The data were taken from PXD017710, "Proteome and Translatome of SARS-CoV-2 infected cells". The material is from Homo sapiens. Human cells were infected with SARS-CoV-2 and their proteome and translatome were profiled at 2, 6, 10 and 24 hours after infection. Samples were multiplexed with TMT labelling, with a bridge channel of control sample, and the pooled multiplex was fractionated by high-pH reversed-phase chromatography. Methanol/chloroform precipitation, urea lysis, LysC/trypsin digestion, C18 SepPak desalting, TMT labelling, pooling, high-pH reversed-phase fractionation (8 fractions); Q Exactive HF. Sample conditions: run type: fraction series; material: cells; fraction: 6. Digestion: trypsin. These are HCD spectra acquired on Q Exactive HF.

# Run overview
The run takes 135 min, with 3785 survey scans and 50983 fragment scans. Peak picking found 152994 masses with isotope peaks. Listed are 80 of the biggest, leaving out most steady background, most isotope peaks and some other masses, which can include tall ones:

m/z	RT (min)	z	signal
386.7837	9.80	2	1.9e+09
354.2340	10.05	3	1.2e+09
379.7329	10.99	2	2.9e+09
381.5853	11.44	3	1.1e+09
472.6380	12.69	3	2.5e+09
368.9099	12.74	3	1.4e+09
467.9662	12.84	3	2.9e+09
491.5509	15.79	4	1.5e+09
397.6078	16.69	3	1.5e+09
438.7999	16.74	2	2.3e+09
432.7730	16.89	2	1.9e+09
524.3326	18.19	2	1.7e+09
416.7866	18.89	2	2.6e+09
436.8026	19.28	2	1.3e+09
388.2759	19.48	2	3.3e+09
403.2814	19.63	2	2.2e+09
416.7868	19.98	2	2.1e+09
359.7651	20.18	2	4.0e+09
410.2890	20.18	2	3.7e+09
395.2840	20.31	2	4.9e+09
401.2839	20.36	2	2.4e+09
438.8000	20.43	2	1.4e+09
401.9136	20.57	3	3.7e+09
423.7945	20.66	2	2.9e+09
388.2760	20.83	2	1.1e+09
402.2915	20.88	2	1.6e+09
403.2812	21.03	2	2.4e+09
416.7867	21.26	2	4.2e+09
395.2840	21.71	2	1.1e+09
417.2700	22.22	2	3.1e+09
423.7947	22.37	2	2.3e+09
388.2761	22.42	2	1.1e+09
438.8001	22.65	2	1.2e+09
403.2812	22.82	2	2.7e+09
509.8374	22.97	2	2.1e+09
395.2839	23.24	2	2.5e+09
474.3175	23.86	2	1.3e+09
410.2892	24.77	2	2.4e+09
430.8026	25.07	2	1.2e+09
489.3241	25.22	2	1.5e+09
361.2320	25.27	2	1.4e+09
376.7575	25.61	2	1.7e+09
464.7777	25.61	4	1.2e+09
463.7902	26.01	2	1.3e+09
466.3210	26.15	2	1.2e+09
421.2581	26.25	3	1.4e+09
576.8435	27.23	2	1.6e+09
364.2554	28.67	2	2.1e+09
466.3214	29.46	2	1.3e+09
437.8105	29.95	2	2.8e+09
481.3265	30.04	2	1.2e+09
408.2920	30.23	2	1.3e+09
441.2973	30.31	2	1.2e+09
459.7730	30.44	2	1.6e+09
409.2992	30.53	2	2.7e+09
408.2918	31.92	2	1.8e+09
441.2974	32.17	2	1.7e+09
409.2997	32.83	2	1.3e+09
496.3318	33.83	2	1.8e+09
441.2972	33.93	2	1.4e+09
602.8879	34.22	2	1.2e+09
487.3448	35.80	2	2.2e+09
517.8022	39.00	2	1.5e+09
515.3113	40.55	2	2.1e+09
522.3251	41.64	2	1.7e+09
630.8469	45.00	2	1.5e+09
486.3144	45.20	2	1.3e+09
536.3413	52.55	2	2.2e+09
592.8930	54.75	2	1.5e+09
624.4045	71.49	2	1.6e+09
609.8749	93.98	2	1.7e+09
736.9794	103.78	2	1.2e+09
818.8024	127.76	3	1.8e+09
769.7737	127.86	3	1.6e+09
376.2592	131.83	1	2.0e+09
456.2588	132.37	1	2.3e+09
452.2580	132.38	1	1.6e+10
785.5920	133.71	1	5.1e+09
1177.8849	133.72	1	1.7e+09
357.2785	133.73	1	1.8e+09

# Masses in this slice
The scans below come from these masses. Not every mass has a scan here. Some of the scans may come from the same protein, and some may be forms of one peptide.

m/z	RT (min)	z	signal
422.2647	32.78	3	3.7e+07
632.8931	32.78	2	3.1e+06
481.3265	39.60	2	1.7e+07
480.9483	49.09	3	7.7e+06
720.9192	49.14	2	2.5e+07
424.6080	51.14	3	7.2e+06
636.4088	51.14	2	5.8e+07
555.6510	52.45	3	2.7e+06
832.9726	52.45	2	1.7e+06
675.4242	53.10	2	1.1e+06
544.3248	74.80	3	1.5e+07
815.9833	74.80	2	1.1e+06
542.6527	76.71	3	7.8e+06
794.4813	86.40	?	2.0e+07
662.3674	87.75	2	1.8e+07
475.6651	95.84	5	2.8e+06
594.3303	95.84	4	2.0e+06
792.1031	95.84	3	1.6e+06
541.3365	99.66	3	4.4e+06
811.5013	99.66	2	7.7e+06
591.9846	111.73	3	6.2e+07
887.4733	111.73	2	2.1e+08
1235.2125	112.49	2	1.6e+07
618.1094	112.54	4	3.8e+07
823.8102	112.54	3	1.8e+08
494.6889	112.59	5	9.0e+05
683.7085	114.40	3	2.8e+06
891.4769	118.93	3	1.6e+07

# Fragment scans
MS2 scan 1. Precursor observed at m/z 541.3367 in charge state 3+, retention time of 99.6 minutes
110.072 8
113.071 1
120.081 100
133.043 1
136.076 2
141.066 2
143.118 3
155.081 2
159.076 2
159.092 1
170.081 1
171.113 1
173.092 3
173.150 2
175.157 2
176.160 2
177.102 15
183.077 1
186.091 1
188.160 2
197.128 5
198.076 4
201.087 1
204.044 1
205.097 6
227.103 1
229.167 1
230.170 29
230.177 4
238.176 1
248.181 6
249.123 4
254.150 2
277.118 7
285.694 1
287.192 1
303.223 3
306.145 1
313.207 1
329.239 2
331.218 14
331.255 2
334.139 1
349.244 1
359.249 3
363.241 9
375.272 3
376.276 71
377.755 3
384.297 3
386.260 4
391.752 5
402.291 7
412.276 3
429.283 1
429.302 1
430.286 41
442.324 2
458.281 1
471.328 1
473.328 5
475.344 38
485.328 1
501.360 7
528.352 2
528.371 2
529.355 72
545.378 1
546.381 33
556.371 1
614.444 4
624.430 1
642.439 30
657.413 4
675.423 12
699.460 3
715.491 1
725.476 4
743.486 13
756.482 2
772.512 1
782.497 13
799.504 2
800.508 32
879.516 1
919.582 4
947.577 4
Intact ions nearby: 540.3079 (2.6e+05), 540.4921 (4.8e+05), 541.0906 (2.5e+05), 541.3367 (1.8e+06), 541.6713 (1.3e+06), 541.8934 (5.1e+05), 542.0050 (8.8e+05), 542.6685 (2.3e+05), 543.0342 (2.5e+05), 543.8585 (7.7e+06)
Annotation:
mz,ion
376.276,y1
475.344,y2
238.176,y2++
546.381,y3
675.423,y4
879.516,y6
331.218,b1
430.286,b2
529.355,b3
642.439,b4
743.486,b5
800.508,b6
947.577,b7
359.249,y1-NH3
528.371,y3-H2O
657.413,y4-H2O
412.276,b2-H2O
624.430,b4-H2O
725.476,b5-H2O
782.497,b6-H2O
303.223,a1
402.291,a2
501.360,a3
614.444,a4
715.491,a5
772.512,a6
919.582,a7
141.066,int(TG-H2O)
143.118,int(AV-CO)
159.076,int(TG)
171.113,int(AV)
173.092,int(EA-CO)
177.102,int(GF-CO)
183.077,int(EA-H2O)
201.087,int(EA)
205.097,int(GF)
249.123,int(FE-CO)
277.118,int(FE)
306.145,int(TGF)
334.139,int(GFE)
120.081,imm. F
230.170,cleaved tag
Best hit: [+229.1629]-TVVLTGFEAVK[+229.1629]
Estimated confidence: confident
Not ruled out: none found

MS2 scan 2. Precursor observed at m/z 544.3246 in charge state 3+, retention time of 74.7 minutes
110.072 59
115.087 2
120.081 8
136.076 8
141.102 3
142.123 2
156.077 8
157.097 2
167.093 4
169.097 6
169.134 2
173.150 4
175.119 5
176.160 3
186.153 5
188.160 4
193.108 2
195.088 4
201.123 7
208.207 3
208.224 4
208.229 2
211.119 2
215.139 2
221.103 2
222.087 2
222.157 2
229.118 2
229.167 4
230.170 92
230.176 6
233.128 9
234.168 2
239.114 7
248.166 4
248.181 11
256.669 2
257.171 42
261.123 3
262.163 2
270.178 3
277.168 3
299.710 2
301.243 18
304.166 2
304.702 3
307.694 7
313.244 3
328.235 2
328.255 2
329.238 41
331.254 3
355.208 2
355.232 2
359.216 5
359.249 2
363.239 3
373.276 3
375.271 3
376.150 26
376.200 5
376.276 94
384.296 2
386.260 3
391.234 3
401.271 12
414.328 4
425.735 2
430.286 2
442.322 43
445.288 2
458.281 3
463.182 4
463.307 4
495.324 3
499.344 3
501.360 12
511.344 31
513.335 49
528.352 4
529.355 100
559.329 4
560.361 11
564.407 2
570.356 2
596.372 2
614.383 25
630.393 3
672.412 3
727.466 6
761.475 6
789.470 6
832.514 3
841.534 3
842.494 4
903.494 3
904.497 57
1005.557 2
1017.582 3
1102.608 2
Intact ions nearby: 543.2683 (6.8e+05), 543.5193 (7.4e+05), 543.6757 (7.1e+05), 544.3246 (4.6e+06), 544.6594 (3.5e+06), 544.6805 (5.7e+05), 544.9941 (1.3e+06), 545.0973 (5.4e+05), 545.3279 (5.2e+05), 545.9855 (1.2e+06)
Annotation:
mz,ion
376.276,y1
513.335,y2
257.171,y2++
614.383,y3
307.694,y3++
727.466,y4
842.494,y5
1005.557,y6
1102.608,y7
329.238,b1
442.322,b2
529.355,b3
789.470,b5
904.497,b6
1017.582,b7
359.249,y1-NH3
495.324,y2-H2O
596.372,y3-H2O
355.232,y4-H2O++
511.344,b3-H2O
301.243,a1
414.328,a2
501.360,a3
761.475,a5
201.123,int(LS)
211.119,int(TH-CO)
215.139,int(LT)
221.103,int(TH-H2O)
229.118,int(DL)
233.128,int(PY-CO)
239.114,int(TH)
261.123,int(PY)
376.150,int(PYD)
463.182,int(SPYD)
110.072,imm. H
136.076,imm. Y
230.170,cleaved tag
Best hit: [+229.1629]-VLSPYDLTHK[+229.1629]
Estimated confidence: confident
Not ruled out: none found

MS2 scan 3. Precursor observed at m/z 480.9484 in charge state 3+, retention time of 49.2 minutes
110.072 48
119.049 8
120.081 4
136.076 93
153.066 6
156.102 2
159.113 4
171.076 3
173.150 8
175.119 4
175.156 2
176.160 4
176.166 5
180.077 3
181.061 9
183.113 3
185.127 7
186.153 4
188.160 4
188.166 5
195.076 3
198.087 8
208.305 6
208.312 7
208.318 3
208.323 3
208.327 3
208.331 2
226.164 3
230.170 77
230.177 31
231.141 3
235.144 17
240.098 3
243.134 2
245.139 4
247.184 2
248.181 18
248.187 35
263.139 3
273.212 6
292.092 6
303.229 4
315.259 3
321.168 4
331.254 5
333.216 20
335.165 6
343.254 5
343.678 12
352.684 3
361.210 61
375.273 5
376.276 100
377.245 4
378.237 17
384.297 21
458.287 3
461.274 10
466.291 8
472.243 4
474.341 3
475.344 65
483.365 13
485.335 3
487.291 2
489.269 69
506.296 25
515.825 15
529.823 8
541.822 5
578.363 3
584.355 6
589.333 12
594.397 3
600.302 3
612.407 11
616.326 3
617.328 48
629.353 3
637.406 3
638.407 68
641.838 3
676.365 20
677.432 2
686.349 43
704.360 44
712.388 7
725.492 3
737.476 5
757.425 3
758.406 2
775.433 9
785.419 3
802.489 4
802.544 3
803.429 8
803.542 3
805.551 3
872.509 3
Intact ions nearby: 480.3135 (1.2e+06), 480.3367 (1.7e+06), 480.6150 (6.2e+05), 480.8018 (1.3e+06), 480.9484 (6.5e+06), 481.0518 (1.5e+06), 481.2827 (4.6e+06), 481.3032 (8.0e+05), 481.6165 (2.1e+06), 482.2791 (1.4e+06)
Annotation:
mz,ion
376.276,y1
475.344,y2
638.407,y3
737.476,y4
361.210,b1
489.269,b2
617.328,b3
704.360,b4
803.429,b5
472.243,b2-NH3
600.302,b3-NH3
686.349,b4-H2O
785.419,b5-H2O
333.216,a1
461.274,a2
589.333,a3
676.365,a4
775.433,a5
235.144,int(VY-CO)
263.139,int(VY)
136.076,imm. Y
230.170,cleaved tag
Best hit: [+229.1629]-MQQSVYVK[+229.1629]
Estimated confidence: confident
Not ruled out: none found

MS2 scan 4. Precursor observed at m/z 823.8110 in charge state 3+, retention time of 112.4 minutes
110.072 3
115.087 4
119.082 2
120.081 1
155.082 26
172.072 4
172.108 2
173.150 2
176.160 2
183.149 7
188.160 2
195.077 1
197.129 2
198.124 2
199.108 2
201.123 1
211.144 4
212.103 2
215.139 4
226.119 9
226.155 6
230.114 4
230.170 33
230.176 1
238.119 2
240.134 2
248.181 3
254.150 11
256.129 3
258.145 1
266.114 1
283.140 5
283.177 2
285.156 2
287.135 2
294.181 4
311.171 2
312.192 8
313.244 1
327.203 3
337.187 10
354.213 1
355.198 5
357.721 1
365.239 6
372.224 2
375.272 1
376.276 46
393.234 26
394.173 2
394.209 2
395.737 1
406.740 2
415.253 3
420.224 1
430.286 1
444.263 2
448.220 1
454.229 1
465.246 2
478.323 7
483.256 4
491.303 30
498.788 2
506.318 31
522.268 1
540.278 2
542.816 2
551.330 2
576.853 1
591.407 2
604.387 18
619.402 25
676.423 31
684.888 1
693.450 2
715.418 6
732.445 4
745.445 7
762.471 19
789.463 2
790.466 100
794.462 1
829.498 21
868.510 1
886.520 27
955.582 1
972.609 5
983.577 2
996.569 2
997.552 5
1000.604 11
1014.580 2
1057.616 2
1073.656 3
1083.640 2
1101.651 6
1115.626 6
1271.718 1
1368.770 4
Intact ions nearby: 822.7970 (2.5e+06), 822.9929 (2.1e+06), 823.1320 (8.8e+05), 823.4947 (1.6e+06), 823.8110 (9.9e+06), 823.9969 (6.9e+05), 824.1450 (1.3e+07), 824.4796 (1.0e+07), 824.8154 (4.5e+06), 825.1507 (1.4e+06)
Annotation:
mz,ion
376.276,y1
491.303,y2
604.387,y3
732.445,y4
829.498,y5
415.253,y5++
886.520,y6
1014.580,y7
1115.626,y8
1271.718,y10
1368.770,y11
684.888,y11++
393.234,b1
506.318,b2
619.402,b3
676.423,b4
790.466,b5
1000.604,b7
1101.651,b8
294.181,y3-NH3++
715.418,y4-NH3
357.721,y4-H2O++
406.740,y5-NH3++
868.510,y6-H2O
996.569,y7-H2O
997.552,y7-NH3
498.788,y7-H2O++
983.577,b7-NH3
1083.640,b8-H2O
365.239,a1
478.323,a2
591.407,a3
762.471,a5
972.609,a7
1073.656,a8
155.082,int(PG)
172.072,int(GN)
183.149,int(PL-CO)
197.129,int(LT-H2O)
198.124,int(PQ-CO)
199.108,int(TP)
201.123,int(VT)
211.144,int(PL)
212.103,int(NP)
215.139,int(LT)
226.119,int(PQ)
230.114,int(TQ)
238.119,int(TPG-H2O)
240.134,int(GVT-H2O)
254.150,int(PGV)
256.129,int(TPG)
258.145,int(GVT)
283.140,int(QGP)
285.156,int(LGN)
287.135,int(TQG)
312.192,int(PLT)
355.198,int(TPGV)
454.229,int(PQID)
483.256,int(PGVTQ)
540.278,int(PGVTQG)
230.170,cleaved tag
Best hit: [+229.1629]-YILGNPLTPGVTQGPQIDK[+229.1629]
Estimated confidence: confident
Not ruled out: none found

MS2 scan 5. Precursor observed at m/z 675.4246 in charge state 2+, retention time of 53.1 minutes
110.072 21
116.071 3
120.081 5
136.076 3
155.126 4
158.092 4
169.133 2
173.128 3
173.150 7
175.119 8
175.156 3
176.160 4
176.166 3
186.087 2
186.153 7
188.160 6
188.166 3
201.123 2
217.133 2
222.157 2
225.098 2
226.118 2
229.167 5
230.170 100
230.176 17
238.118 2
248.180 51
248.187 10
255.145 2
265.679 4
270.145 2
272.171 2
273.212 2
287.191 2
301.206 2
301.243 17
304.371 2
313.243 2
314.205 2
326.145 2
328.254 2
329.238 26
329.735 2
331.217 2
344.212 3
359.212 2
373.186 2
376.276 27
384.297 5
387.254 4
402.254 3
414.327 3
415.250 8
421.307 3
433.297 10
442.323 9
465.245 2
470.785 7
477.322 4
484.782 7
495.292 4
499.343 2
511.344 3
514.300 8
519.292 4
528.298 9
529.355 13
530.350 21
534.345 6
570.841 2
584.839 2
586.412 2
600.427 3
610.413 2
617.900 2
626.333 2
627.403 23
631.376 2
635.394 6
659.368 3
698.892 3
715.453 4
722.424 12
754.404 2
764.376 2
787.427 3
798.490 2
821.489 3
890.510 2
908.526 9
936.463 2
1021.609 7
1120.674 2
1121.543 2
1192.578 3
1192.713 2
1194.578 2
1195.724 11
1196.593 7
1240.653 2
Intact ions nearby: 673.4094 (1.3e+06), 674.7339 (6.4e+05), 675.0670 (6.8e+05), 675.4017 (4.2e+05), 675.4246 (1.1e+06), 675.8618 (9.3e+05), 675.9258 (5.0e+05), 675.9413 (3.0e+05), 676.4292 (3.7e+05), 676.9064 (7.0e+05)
Annotation:
mz,ion
376.276,y1
477.322,y2
534.345,y3
635.394,y4
722.424,y5
821.489,y6
908.526,y7
1021.609,y8
329.238,b1
442.323,b2
529.355,b3
715.453,b5
890.510,y7-H2O
511.344,b3-H2O
610.413,b4-H2O
798.490,b6-H2O
301.243,a1
414.327,a2
230.170,cleaved tag
Best hit: [+229.1629]-VISVSTGTK[+229.1629]
Estimated confidence: confident
Not ruled out: none found

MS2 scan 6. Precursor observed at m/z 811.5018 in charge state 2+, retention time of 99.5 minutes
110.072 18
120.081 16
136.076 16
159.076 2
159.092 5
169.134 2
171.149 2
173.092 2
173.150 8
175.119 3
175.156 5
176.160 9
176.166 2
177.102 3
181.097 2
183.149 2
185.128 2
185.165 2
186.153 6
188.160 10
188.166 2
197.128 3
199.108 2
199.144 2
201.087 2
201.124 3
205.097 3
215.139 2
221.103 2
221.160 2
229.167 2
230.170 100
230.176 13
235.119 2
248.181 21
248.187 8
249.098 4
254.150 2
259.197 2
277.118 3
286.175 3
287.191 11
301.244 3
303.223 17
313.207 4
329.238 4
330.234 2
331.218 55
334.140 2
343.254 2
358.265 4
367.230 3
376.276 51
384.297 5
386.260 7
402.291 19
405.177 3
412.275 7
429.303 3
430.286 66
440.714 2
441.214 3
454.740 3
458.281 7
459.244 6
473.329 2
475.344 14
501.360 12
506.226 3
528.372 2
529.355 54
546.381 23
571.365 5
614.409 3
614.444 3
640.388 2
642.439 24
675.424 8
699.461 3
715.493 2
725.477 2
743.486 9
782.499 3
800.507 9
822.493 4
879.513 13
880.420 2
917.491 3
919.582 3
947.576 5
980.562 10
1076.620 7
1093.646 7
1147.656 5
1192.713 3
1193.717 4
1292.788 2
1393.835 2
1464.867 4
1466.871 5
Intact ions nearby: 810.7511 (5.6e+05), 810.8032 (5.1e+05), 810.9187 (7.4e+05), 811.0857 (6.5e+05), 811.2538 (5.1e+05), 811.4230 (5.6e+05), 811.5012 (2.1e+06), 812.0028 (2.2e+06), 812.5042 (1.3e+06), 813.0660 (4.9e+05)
The same neutral mass as scan 1, in a different charge state and at about the same time. The peaks in common include that scan's b5, b6, b7, y1, y2, y3, y4 and y6.
Annotation:
mz,ion
376.276,y1
475.344,y2
546.381,y3
675.424,y4
822.493,y5
879.513,y6
980.562,y7
1093.646,y8
1192.713,y9
331.218,b1
430.286,b2
529.355,b3
642.439,b4
743.486,b5
800.507,b6
947.576,b7
1076.620,b8
1147.656,b9
358.265,y1-H2O
528.372,y3-H2O
412.275,b2-H2O
725.477,b5-H2O
782.499,b6-H2O
303.223,a1
402.291,a2
501.360,a3
614.444,a4
715.493,a5
919.582,a7
159.076,int(TG)
171.149,int(VV-CO)
173.092,int(EA-CO)
177.102,int(GF-CO)
197.128,int(LT-H2O)
199.144,int(VV)
201.087,int(EA)
205.097,int(GF)
215.139,int(LT)
277.118,int(FE)
334.140,int(GFE)
405.177,int(GFEA)
120.081,imm. F
230.170,cleaved tag
1193.717,y9 isotope
Best hit: [+229.1629]-TVVLTGFEAVK[+229.1629]
Estimated confidence: confident
Not ruled out: none found

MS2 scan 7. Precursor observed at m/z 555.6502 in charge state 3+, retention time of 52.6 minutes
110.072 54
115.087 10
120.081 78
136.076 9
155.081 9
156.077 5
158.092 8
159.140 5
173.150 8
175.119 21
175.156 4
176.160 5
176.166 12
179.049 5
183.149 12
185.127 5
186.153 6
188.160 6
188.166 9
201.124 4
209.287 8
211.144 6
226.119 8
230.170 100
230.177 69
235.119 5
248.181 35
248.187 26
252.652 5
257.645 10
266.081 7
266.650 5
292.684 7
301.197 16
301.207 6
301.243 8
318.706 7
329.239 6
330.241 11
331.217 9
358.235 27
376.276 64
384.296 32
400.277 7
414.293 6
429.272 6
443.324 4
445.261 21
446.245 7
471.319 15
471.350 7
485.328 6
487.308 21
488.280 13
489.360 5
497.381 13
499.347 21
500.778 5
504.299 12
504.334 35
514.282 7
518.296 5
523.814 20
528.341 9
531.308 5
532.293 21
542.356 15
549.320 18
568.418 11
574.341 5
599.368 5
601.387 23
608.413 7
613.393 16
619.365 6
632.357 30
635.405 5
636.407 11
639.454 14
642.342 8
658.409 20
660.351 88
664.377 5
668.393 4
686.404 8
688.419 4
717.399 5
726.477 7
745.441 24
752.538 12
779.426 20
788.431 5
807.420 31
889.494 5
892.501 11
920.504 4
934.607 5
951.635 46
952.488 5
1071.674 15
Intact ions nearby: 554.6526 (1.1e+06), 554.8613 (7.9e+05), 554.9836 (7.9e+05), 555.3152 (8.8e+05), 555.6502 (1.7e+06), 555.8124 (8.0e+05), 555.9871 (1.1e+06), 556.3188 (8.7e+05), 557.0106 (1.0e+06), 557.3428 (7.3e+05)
Annotation:
mz,ion
376.276,y1
504.334,y2
601.387,y3
301.197,y3++
658.409,y4
745.441,y5
331.217,b1
445.261,b2
532.293,b3
660.351,b4
807.420,b5
920.504,b6
487.308,y2-NH3
292.684,y3-NH3++
514.282,b3-H2O
642.342,b4-H2O
504.299,a3
632.357,a4
779.426,a5
120.081,imm. F
230.170,cleaved tag
Best hit: [+229.1629]-TNSQFLSGPQK[+229.1629]
Estimated confidence: confident
Not ruled out: none found

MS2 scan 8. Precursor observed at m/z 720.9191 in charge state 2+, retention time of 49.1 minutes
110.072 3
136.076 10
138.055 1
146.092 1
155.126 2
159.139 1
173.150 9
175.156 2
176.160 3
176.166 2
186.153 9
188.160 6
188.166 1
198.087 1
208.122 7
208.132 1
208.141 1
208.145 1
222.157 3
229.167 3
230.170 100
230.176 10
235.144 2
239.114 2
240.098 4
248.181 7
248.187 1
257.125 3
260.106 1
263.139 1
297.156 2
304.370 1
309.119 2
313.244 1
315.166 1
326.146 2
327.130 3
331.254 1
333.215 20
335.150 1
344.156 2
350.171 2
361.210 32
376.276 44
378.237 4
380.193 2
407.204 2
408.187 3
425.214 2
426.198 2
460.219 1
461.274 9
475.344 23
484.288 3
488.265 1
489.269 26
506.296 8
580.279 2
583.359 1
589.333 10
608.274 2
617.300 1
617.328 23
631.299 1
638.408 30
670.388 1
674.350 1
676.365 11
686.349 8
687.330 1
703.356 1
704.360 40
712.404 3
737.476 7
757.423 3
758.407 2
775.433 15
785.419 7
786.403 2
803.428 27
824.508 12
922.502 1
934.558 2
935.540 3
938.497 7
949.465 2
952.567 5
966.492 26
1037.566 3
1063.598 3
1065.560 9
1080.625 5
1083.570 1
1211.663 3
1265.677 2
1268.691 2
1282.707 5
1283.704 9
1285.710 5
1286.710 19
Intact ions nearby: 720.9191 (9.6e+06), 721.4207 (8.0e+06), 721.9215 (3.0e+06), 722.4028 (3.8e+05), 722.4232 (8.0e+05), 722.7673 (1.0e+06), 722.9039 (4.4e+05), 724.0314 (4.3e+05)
The same neutral mass as scan 3, at another charge and at about the same time. Shared peaks include that scan's b2, b3, b4, b5, y1, y2, y3 and y4.
Annotation:
mz,ion
376.276,y1
475.344,y2
638.408,y3
737.476,y4
824.508,y5
952.567,y6
1080.625,y7
361.210,b1
489.269,b2
617.328,b3
704.360,b4
803.428,b5
966.492,b6
1065.560,b7
934.558,y6-H2O
935.540,y6-NH3
1063.598,y7-NH3
686.349,b4-H2O
687.330,b4-NH3
785.419,b5-H2O
786.403,b5-NH3
949.465,b6-NH3
333.215,a1
461.274,a2
589.333,a3
676.365,a4
775.433,a5
938.497,a6
1037.566,a7
712.404,precursor-NH3++
235.144,int(VY-CO)
257.125,int(QQ)
263.139,int(VY)
297.156,int(QSV-H2O)
315.166,int(QSV)
326.146,int(QQS-H2O)
344.156,int(QQS)
350.171,int(SVY)
136.076,imm. Y
230.170,cleaved tag
Best hit: [+229.1629]-MQQSVYVK[+229.1629]
Estimated confidence: confident
Not ruled out: none found

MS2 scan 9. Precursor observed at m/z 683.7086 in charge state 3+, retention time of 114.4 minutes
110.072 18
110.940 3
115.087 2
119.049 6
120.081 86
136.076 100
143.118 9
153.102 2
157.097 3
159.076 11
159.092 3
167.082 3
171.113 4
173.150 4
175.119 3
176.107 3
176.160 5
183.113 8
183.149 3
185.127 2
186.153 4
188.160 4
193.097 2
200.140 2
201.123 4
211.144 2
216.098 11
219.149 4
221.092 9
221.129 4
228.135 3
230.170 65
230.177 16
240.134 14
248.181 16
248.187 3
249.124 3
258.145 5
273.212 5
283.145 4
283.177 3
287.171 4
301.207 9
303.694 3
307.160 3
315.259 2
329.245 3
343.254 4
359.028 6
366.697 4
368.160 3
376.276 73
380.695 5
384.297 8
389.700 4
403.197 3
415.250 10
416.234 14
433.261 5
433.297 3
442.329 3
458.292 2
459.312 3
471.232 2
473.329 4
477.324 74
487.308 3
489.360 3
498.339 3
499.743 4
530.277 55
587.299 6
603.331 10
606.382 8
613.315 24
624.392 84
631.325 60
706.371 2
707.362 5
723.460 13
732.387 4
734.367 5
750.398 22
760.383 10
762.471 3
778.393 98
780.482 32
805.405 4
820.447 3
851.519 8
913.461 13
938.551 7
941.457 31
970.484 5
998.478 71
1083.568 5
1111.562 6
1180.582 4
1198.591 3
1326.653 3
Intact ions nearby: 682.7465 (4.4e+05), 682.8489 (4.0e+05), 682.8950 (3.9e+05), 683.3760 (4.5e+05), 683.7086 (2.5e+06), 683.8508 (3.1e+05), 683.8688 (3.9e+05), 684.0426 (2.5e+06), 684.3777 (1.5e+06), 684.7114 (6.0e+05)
Annotation:
mz,ion
376.276,y1
477.324,y2
624.392,y3
723.460,y4
780.482,y5
851.519,y6
938.551,y7
301.207,b1
416.234,b2
530.277,b3
631.325,b4
778.393,b5
941.457,b6
998.478,b7
1111.562,b8
1198.591,b9
1326.653,b11
459.312,y2-H2O
606.382,y3-H2O
303.694,y3-H2O++
762.471,y5-H2O
613.315,b4-H2O
760.383,b5-H2O
1180.582,b9-H2O
273.212,a1
603.331,a4
750.398,a5
913.461,a6
970.484,a7
1083.568,a8
143.118,int(GL-CO)
157.097,int(GV)
159.076,int(SA)
171.113,int(GL)
183.113,int(LS-H2O)
193.097,int(YG-CO)
201.123,int(LS)
216.098,int(NT)
221.092,int(YG)
221.129,int(TF-CO)
228.135,int(AGV)
240.134,int(GLS-H2O)
249.124,int(TF)
258.145,int(GLS)
368.160,int(FYG)
120.081,imm. F
136.076,imm. Y
230.170,cleaved tag
Best hit: [+229.1629]-AN[+0.9840]NTFYGLSAGVFTK[+229.1629]
Estimated confidence: likely
Not ruled out: [+229.1629]-ANN[+0.9840]TFYGLSAGVFTK[+229.1629] - unlikely
The peaks do not settle the modification site.

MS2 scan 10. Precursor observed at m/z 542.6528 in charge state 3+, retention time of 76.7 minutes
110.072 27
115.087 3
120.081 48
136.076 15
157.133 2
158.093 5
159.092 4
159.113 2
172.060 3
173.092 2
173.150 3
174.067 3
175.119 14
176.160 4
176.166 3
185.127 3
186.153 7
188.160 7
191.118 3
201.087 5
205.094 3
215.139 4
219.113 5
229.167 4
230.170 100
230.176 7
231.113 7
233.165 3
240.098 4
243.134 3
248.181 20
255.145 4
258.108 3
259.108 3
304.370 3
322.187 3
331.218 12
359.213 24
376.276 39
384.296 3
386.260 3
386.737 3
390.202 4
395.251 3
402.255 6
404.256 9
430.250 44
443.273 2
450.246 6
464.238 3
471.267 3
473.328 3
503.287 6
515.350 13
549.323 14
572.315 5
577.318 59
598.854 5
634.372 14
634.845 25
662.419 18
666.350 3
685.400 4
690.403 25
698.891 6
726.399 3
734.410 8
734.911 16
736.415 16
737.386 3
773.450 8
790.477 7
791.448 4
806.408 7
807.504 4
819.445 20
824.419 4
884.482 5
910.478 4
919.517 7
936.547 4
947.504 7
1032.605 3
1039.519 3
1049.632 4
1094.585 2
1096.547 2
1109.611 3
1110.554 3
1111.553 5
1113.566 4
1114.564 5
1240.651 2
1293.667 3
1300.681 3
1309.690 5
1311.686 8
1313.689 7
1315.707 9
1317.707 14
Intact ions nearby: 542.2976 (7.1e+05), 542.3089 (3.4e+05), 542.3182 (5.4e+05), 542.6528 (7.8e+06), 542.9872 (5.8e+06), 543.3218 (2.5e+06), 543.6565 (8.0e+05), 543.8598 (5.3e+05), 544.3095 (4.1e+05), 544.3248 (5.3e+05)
Annotation:
mz,ion
376.276,y1
807.504,y4
404.256,y4++
936.547,y5
1049.632,y6
598.854,y7++
634.372,y8++
359.213,b1
430.250,b2
577.318,b3
690.403,b4
819.445,b5
947.504,b6
515.350,y2-NH3
662.419,y3-NH3
790.477,y4-NH3
919.517,y5-NH3
1032.605,y6-NH3
331.218,a1
402.255,a2
549.323,a3
791.448,a5
191.118,int(AF-CO)
215.139,int(LE-CO)
219.113,int(AF)
240.098,int(EQ-H2O)
243.134,int(LE)
258.108,int(EQ)
390.202,int(FLE)
120.081,imm. F
230.170,cleaved tag
Best hit: [+229.1629]-EAFLEQFRK[+229.1629]
Estimated confidence: confident
Not ruled out: none found

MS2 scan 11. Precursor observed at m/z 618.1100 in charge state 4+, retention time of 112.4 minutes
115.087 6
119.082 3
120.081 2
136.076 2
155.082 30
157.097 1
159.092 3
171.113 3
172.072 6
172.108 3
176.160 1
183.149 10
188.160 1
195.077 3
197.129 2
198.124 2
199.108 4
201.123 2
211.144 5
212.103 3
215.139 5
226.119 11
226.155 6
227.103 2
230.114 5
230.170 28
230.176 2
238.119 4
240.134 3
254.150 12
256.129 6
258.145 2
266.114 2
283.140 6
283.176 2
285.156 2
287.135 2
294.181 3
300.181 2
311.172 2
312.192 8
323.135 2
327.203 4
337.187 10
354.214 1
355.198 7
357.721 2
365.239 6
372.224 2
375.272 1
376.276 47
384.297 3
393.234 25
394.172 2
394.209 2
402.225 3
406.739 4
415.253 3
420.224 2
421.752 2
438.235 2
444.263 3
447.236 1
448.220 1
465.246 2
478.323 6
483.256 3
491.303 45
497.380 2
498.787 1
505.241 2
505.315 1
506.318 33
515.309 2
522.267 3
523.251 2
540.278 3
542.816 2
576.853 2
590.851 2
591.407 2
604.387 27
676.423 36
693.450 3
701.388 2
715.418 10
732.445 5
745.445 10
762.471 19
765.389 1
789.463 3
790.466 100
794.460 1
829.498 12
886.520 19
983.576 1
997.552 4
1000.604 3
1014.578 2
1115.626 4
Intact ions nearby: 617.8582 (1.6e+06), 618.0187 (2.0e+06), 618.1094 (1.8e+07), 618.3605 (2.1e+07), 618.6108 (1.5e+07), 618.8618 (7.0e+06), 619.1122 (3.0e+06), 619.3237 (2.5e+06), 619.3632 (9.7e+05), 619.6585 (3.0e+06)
The same neutral mass as scan 4, at another charge and at about the same time. Recurring here: scan 4's y2, y3, y4, y5, y5++, y6, y7 and y8.
Annotation:
mz,ion
376.276,y1
491.303,y2
604.387,y3
732.445,y4
829.498,y5
415.253,y5++
886.520,y6
1014.578,y7
1115.626,y8
393.234,b1
506.318,b2
676.423,b4
790.466,b5
1000.604,b7
294.181,y3-NH3++
715.418,y4-NH3
357.721,y4-H2O++
406.739,y5-NH3++
997.552,y7-NH3
498.787,y7-H2O++
983.576,b7-NH3
365.239,a1
478.323,a2
591.407,a3
762.471,a5
155.082,int(PG)
157.097,int(GV)
171.113,int(LG)
172.072,int(GN)
183.149,int(PL-CO)
197.129,int(LT-H2O)
198.124,int(PQ-CO)
199.108,int(TP)
201.123,int(VT)
211.144,int(PL)
212.103,int(NP)
215.139,int(LT)
226.119,int(PQ)
230.114,int(TQ)
238.119,int(TPG-H2O)
240.134,int(GVT-H2O)
254.150,int(PGV)
256.129,int(TPG)
258.145,int(GVT)
283.140,int(QGP)
285.156,int(LGN)
287.135,int(TQG)
312.192,int(PLT)
355.198,int(TPGV)
483.256,int(PGVTQ)
540.278,int(PGVTQG)
136.076,imm. Y
230.170,cleaved tag
Best hit: [+229.1629]-YILGNPLTPGVTQGPQIDK[+229.1629]
Estimated confidence: confident
Not ruled out: none found

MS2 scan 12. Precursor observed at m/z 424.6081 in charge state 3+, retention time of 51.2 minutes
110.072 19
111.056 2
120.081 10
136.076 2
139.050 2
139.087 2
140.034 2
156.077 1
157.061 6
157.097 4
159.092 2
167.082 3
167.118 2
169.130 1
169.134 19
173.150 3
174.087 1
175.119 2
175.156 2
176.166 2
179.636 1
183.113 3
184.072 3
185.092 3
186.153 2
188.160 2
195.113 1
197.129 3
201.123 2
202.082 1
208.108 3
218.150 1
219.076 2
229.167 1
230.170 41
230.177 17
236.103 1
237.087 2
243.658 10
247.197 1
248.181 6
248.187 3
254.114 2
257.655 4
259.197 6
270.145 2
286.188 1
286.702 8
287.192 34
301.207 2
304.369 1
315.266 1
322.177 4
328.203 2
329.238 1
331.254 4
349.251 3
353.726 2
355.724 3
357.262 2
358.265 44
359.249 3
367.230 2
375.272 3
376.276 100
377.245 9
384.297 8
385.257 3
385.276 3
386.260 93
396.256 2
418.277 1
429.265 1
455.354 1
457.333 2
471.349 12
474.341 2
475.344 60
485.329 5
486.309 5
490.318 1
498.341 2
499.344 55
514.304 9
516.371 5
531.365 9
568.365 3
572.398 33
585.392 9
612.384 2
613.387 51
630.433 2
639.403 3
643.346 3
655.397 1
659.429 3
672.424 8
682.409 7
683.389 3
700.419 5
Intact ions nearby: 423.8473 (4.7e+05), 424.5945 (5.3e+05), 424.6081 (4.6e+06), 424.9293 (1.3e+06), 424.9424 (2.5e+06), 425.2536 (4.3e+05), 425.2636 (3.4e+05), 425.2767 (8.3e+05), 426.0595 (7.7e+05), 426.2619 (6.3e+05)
Annotation:
mz,ion
376.276,y1
475.344,y2
572.398,y3
286.702,y3++
659.429,y4
287.192,b1
386.260,b2
499.344,b3
613.387,b4
700.419,b5
359.249,y1-NH3
457.333,y2-H2O
682.409,b5-H2O
683.389,b5-NH3
259.197,a1
358.265,a2
471.349,a3
585.392,a4
672.424,a5
157.097,int(SP-CO)
167.082,int(SP-H2O)
169.134,int(PV-CO)
174.087,int(NS-CO)
184.072,int(NS-H2O)
185.092,int(SP)
197.129,int(PV)
202.082,int(NS)
230.170,cleaved tag
Best hit: [+229.1629]-GVLNSPVK[+229.1629]
Estimated confidence: confident
Not ruled out: none found

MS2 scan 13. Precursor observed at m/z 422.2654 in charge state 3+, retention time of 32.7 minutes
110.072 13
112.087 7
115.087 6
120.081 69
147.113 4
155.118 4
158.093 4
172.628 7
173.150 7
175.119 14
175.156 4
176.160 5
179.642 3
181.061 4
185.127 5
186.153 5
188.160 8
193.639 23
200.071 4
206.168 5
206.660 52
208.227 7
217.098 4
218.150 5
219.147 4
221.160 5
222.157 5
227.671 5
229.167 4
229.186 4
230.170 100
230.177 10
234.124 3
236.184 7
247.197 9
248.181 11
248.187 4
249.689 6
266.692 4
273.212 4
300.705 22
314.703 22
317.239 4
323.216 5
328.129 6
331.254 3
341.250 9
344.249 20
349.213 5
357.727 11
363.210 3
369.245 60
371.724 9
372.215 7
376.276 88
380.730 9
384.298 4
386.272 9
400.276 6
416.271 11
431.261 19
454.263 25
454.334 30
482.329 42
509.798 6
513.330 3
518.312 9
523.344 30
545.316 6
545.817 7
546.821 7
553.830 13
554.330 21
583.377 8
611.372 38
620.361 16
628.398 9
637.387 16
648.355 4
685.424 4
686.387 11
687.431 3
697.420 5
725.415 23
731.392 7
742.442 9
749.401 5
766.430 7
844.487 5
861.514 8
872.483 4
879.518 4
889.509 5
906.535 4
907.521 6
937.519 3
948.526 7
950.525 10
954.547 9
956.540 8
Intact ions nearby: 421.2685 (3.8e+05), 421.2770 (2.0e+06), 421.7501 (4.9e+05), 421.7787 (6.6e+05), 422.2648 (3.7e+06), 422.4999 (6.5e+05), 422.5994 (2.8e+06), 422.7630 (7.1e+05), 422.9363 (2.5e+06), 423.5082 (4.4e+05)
Annotation:
mz,ion
376.276,y1
523.344,y2
637.387,y4
879.518,y6
386.272,b1
193.639,b1++
628.398,b3
314.703,b3++
685.424,b4
742.442,b5
371.724,b5++
889.509,b6
620.361,y4-NH3
611.372,b3-NH3
725.415,b5-NH3
363.210,b5-NH3++
872.483,b6-NH3
861.514,a6
112.087,imm. R-NH3
120.081,imm. F
230.170,cleaved tag
Best hit: [+229.1629]-REIGGFK[+229.1629]
Estimated confidence: probable
Not ruled out: none found

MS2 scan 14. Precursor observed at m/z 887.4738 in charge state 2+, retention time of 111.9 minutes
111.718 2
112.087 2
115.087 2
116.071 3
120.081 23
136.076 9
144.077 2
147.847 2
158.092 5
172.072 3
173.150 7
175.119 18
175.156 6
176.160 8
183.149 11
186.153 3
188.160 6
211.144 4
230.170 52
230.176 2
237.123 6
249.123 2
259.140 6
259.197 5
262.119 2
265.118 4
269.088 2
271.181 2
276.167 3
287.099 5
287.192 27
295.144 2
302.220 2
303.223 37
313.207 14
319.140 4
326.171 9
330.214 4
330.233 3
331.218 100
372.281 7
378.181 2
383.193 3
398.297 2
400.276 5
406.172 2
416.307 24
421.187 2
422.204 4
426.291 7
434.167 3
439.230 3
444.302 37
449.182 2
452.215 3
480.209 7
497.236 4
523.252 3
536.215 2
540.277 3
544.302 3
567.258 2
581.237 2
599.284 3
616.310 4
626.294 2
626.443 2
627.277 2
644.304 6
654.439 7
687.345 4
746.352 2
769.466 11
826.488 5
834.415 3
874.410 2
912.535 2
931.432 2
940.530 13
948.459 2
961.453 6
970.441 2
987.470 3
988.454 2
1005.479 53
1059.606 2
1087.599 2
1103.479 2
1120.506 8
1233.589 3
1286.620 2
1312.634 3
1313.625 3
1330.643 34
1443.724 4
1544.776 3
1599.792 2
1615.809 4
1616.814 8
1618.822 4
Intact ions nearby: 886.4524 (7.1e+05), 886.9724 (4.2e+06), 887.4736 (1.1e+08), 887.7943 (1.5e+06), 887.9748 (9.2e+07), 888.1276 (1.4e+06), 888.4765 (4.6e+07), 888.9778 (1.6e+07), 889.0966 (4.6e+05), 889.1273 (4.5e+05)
Annotation:
mz,ion
175.119,y1
276.167,y2
439.230,y3
540.277,y4
687.345,y5
834.415,y6
948.459,y7
1005.479,y8
1120.506,y9
1233.589,y10
1330.643,y11
1443.724,y12
331.218,b1
444.302,b2
654.439,b4
769.466,b5
826.488,b6
940.530,b7
1087.599,b8
158.092,y1-NH3
259.140,y2-NH3
422.204,y3-NH3
523.252,y4-NH3
931.432,y7-NH3
987.470,y8-H2O
988.454,y8-NH3
1103.479,y9-NH3
1312.634,y11-H2O
1313.625,y11-NH3
426.291,b2-H2O
303.223,a1
416.307,a2
626.443,a4
912.535,a7
1059.606,a8
144.077,int(GN-CO)
172.072,int(GN)
183.149,int(IP-CO)
211.144,int(IP)
237.123,int(TY-CO)
249.123,int(FT)
262.119,int(NF)
265.118,int(TY)
287.099,int(DGN)
295.144,int(FF)
319.140,int(GNF)
326.171,int(PID)
383.193,int(PIDG)
434.167,int(DGNF)
497.236,int(PIDGN)
644.304,int(PIDGNF)
112.087,imm. R-NH3
120.081,imm. F
136.076,imm. Y
230.170,cleaved tag
Best hit: [+229.1629]-TIPIDGNFFTYTR
Estimated confidence: confident
Not ruled out: none found

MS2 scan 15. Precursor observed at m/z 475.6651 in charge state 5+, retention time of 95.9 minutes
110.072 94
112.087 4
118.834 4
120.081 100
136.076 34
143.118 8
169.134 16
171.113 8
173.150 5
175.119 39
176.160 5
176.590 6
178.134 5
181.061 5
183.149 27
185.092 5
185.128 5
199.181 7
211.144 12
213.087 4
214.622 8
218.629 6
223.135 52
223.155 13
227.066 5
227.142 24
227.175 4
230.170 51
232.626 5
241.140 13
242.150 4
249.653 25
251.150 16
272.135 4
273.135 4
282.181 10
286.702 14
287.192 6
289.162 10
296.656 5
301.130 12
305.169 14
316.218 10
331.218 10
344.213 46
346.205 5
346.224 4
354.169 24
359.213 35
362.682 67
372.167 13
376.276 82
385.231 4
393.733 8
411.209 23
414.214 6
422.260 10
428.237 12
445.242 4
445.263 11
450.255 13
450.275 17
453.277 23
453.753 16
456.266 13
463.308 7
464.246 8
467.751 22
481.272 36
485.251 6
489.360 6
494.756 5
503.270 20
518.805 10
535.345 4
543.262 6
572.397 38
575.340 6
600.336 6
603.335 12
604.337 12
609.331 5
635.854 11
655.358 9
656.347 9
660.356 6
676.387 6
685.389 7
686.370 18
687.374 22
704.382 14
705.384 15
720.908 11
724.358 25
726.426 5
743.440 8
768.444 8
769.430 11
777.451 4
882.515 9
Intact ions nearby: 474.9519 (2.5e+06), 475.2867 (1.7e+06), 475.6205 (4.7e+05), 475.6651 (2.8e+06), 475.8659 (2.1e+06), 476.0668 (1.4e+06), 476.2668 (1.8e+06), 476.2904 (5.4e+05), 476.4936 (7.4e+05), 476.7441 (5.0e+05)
Annotation:
mz,ion
175.119,y1
331.218,y2
445.263,y3
223.135,y3++
393.733,y6++
450.275,y7++
518.805,y8++
346.205,y8+++
600.336,y9++
635.854,y10++
685.389,y11++
720.908,y12++
777.451,y13++
344.213,b1
481.272,b2
241.140,b2++
609.331,b3
305.169,b3++
724.358,b4
362.682,b4++
411.209,b5++
467.751,b6++
503.270,b7++
428.237,y3-NH3
214.622,y3-NH3++
543.262,y4-NH3
272.135,y4-NH3++
655.358,y5-H2O
656.347,y5-NH3
768.444,y6-H2O
769.430,y6-NH3
882.515,y7-NH3
676.387,y11-H2O++
464.246,b2-NH3
232.626,b2-NH3++
296.656,b3-NH3++
354.169,b4-NH3++
494.756,b7-NH3++
316.218,a1
453.277,a2
143.118,int(AV-CO)
171.113,int(AV)
183.149,int(PL-CO)
185.092,int(DP-CO)
185.128,int(LA)
199.181,int(LI-CO)
211.144,int(PL)
213.087,int(DP)
223.155,int(HL-CO)
227.175,int(LI)
242.150,int(AVA)
251.150,int(HL)
273.135,int(YH-CO)
282.181,int(PLA)
301.130,int(YH)
372.167,int(AYH)
414.214,int(YHL)
485.251,int(AYHL)
110.072,imm. H
112.087,imm. R-NH3
136.076,imm. Y
230.170,cleaved tag
Best hit: [+229.1629]-NHQDPLAVAYHLIIDNRR
Estimated confidence: confident
Not ruled out: none found

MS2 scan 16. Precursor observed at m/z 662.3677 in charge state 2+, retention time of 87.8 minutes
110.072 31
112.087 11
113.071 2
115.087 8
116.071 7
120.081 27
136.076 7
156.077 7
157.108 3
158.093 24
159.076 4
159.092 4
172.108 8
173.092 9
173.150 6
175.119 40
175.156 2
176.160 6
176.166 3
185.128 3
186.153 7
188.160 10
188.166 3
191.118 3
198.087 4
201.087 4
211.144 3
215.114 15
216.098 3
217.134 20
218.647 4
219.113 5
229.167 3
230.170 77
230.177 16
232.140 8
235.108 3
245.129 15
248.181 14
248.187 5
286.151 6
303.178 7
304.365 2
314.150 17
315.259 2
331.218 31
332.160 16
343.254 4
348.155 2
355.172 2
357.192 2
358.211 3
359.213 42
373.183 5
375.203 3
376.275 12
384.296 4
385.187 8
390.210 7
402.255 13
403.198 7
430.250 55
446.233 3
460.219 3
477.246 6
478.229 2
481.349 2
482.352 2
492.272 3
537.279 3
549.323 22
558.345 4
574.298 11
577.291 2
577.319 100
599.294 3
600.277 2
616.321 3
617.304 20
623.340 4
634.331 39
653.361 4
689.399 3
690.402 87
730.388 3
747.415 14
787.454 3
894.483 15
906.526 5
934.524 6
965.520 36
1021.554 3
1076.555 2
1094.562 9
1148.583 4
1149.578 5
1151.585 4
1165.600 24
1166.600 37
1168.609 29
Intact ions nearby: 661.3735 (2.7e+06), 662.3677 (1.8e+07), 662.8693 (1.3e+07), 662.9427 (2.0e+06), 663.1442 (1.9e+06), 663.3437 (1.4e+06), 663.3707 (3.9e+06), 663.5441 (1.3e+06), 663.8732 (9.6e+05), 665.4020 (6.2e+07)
Annotation:
mz,ion
175.119,y1
232.140,y2
303.178,y3
390.210,y4
537.279,y5
634.331,y6
747.415,y7
894.483,y8
965.520,y9
359.213,b1
430.250,b2
577.319,b3
690.402,b4
787.454,b5
934.524,b6
1021.554,b7
157.108,y1-H2O
158.093,y1-NH3
215.114,y2-NH3
286.151,y3-NH3
373.183,y4-NH3
616.321,y6-H2O
617.304,y6-NH3
730.388,y7-NH3
331.218,a1
402.255,a2
549.323,a3
906.526,a6
653.361,precursor-H2O++
159.076,int(SA)
191.118,int(AF-CO)
198.087,int(SAG-H2O)
211.144,int(LP)
216.098,int(SAG)
217.134,int(PF-CO)
219.113,int(AF)
235.108,int(FS)
245.129,int(PF)
314.150,int(PFS-H2O)
332.160,int(PFS)
358.211,int(FLP)
403.198,int(PFSA)
460.219,int(PFSAG)
112.087,imm. R-NH3
120.081,imm. F
230.170,cleaved tag
Best hit: [+229.1629]-EAFLPFSAGR
Estimated confidence: confident
Not ruled out: none found

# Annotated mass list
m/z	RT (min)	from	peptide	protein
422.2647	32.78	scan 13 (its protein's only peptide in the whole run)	[+229.1629]-REIGGFK[+229.1629]	IQCG (rests on one peptide)
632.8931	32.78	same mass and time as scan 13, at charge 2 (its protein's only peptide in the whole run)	[+229.1629]-REIGGFK[+229.1629]	IQCG (rests on one peptide)
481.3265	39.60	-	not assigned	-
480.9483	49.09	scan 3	[+229.1629]-MQQSVYVK[+229.1629]	KTN1
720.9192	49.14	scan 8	[+229.1629]-MQQSVYVK[+229.1629]	KTN1
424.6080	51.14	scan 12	[+229.1629]-GVLNSPVK[+229.1629]	SEC24C
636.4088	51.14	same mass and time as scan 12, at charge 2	[+229.1629]-GVLNSPVK[+229.1629]	SEC24C
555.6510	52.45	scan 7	[+229.1629]-TNSQFLSGPQK[+229.1629]	UTP25
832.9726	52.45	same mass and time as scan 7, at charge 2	[+229.1629]-TNSQFLSGPQK[+229.1629]	UTP25
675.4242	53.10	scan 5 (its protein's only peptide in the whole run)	[+229.1629]-VISVSTGTK[+229.1629]	ADARB1 (rests on one peptide)
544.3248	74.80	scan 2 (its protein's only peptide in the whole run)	[+229.1629]-VLSPYDLTHK[+229.1629]	MRPL16 (rests on one peptide)
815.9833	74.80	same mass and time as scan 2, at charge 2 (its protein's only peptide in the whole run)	[+229.1629]-VLSPYDLTHK[+229.1629]	MRPL16 (rests on one peptide)
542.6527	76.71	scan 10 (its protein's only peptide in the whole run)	[+229.1629]-EAFLEQFRK[+229.1629]	TUBG1 (rests on one peptide)
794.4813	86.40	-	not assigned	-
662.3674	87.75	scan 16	[+229.1629]-EAFLPFSAGR	CYP2W1 (or a close relative)
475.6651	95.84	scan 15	[+229.1629]-NHQDPLAVAYHLIIDNRR	PRKAA1
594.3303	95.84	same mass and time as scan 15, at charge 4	[+229.1629]-NHQDPLAVAYHLIIDNRR	PRKAA1
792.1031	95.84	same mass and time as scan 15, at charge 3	[+229.1629]-NHQDPLAVAYHLIIDNRR	PRKAA1
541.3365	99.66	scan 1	[+229.1629]-TVVLTGFEAVK[+229.1629]	CYP2W1
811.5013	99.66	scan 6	[+229.1629]-TVVLTGFEAVK[+229.1629]	CYP2W1
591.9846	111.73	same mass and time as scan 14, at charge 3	[+229.1629]-TIPIDGNFFTYTR	ALDH1A1
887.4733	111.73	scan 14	[+229.1629]-TIPIDGNFFTYTR	ALDH1A1
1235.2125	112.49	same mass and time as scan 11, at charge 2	[+229.1629]-YILGNPLTPGVTQGPQIDK[+229.1629]	ALDH1A1
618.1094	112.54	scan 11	[+229.1629]-YILGNPLTPGVTQGPQIDK[+229.1629]	ALDH1A1
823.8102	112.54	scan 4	[+229.1629]-YILGNPLTPGVTQGPQIDK[+229.1629]	ALDH1A1
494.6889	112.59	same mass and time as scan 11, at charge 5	[+229.1629]-YILGNPLTPGVTQGPQIDK[+229.1629]	ALDH1A1
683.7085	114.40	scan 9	[+229.1629]-AN[+0.9840]NTFYGLSAGVFTK[+229.1629] (site uncertain)	ALDH1A1
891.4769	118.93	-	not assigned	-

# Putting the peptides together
- Scans 1, 6 and 16: 2 peptides of Cytochrome P450 2W1 (CYP2W1, Q8TAV3). These scans cover residues 76-86 and 421-430 of its 490 residues. 1 of the peptides could also come from a close relative.
- Scans 4, 9, 11 and 14: 3 peptides of Aldehyde dehydrogenase 1A1 (ALDH1A1, P00352). These scans cover residues 144-156, 330-348 and 421-435 of its 501 residues.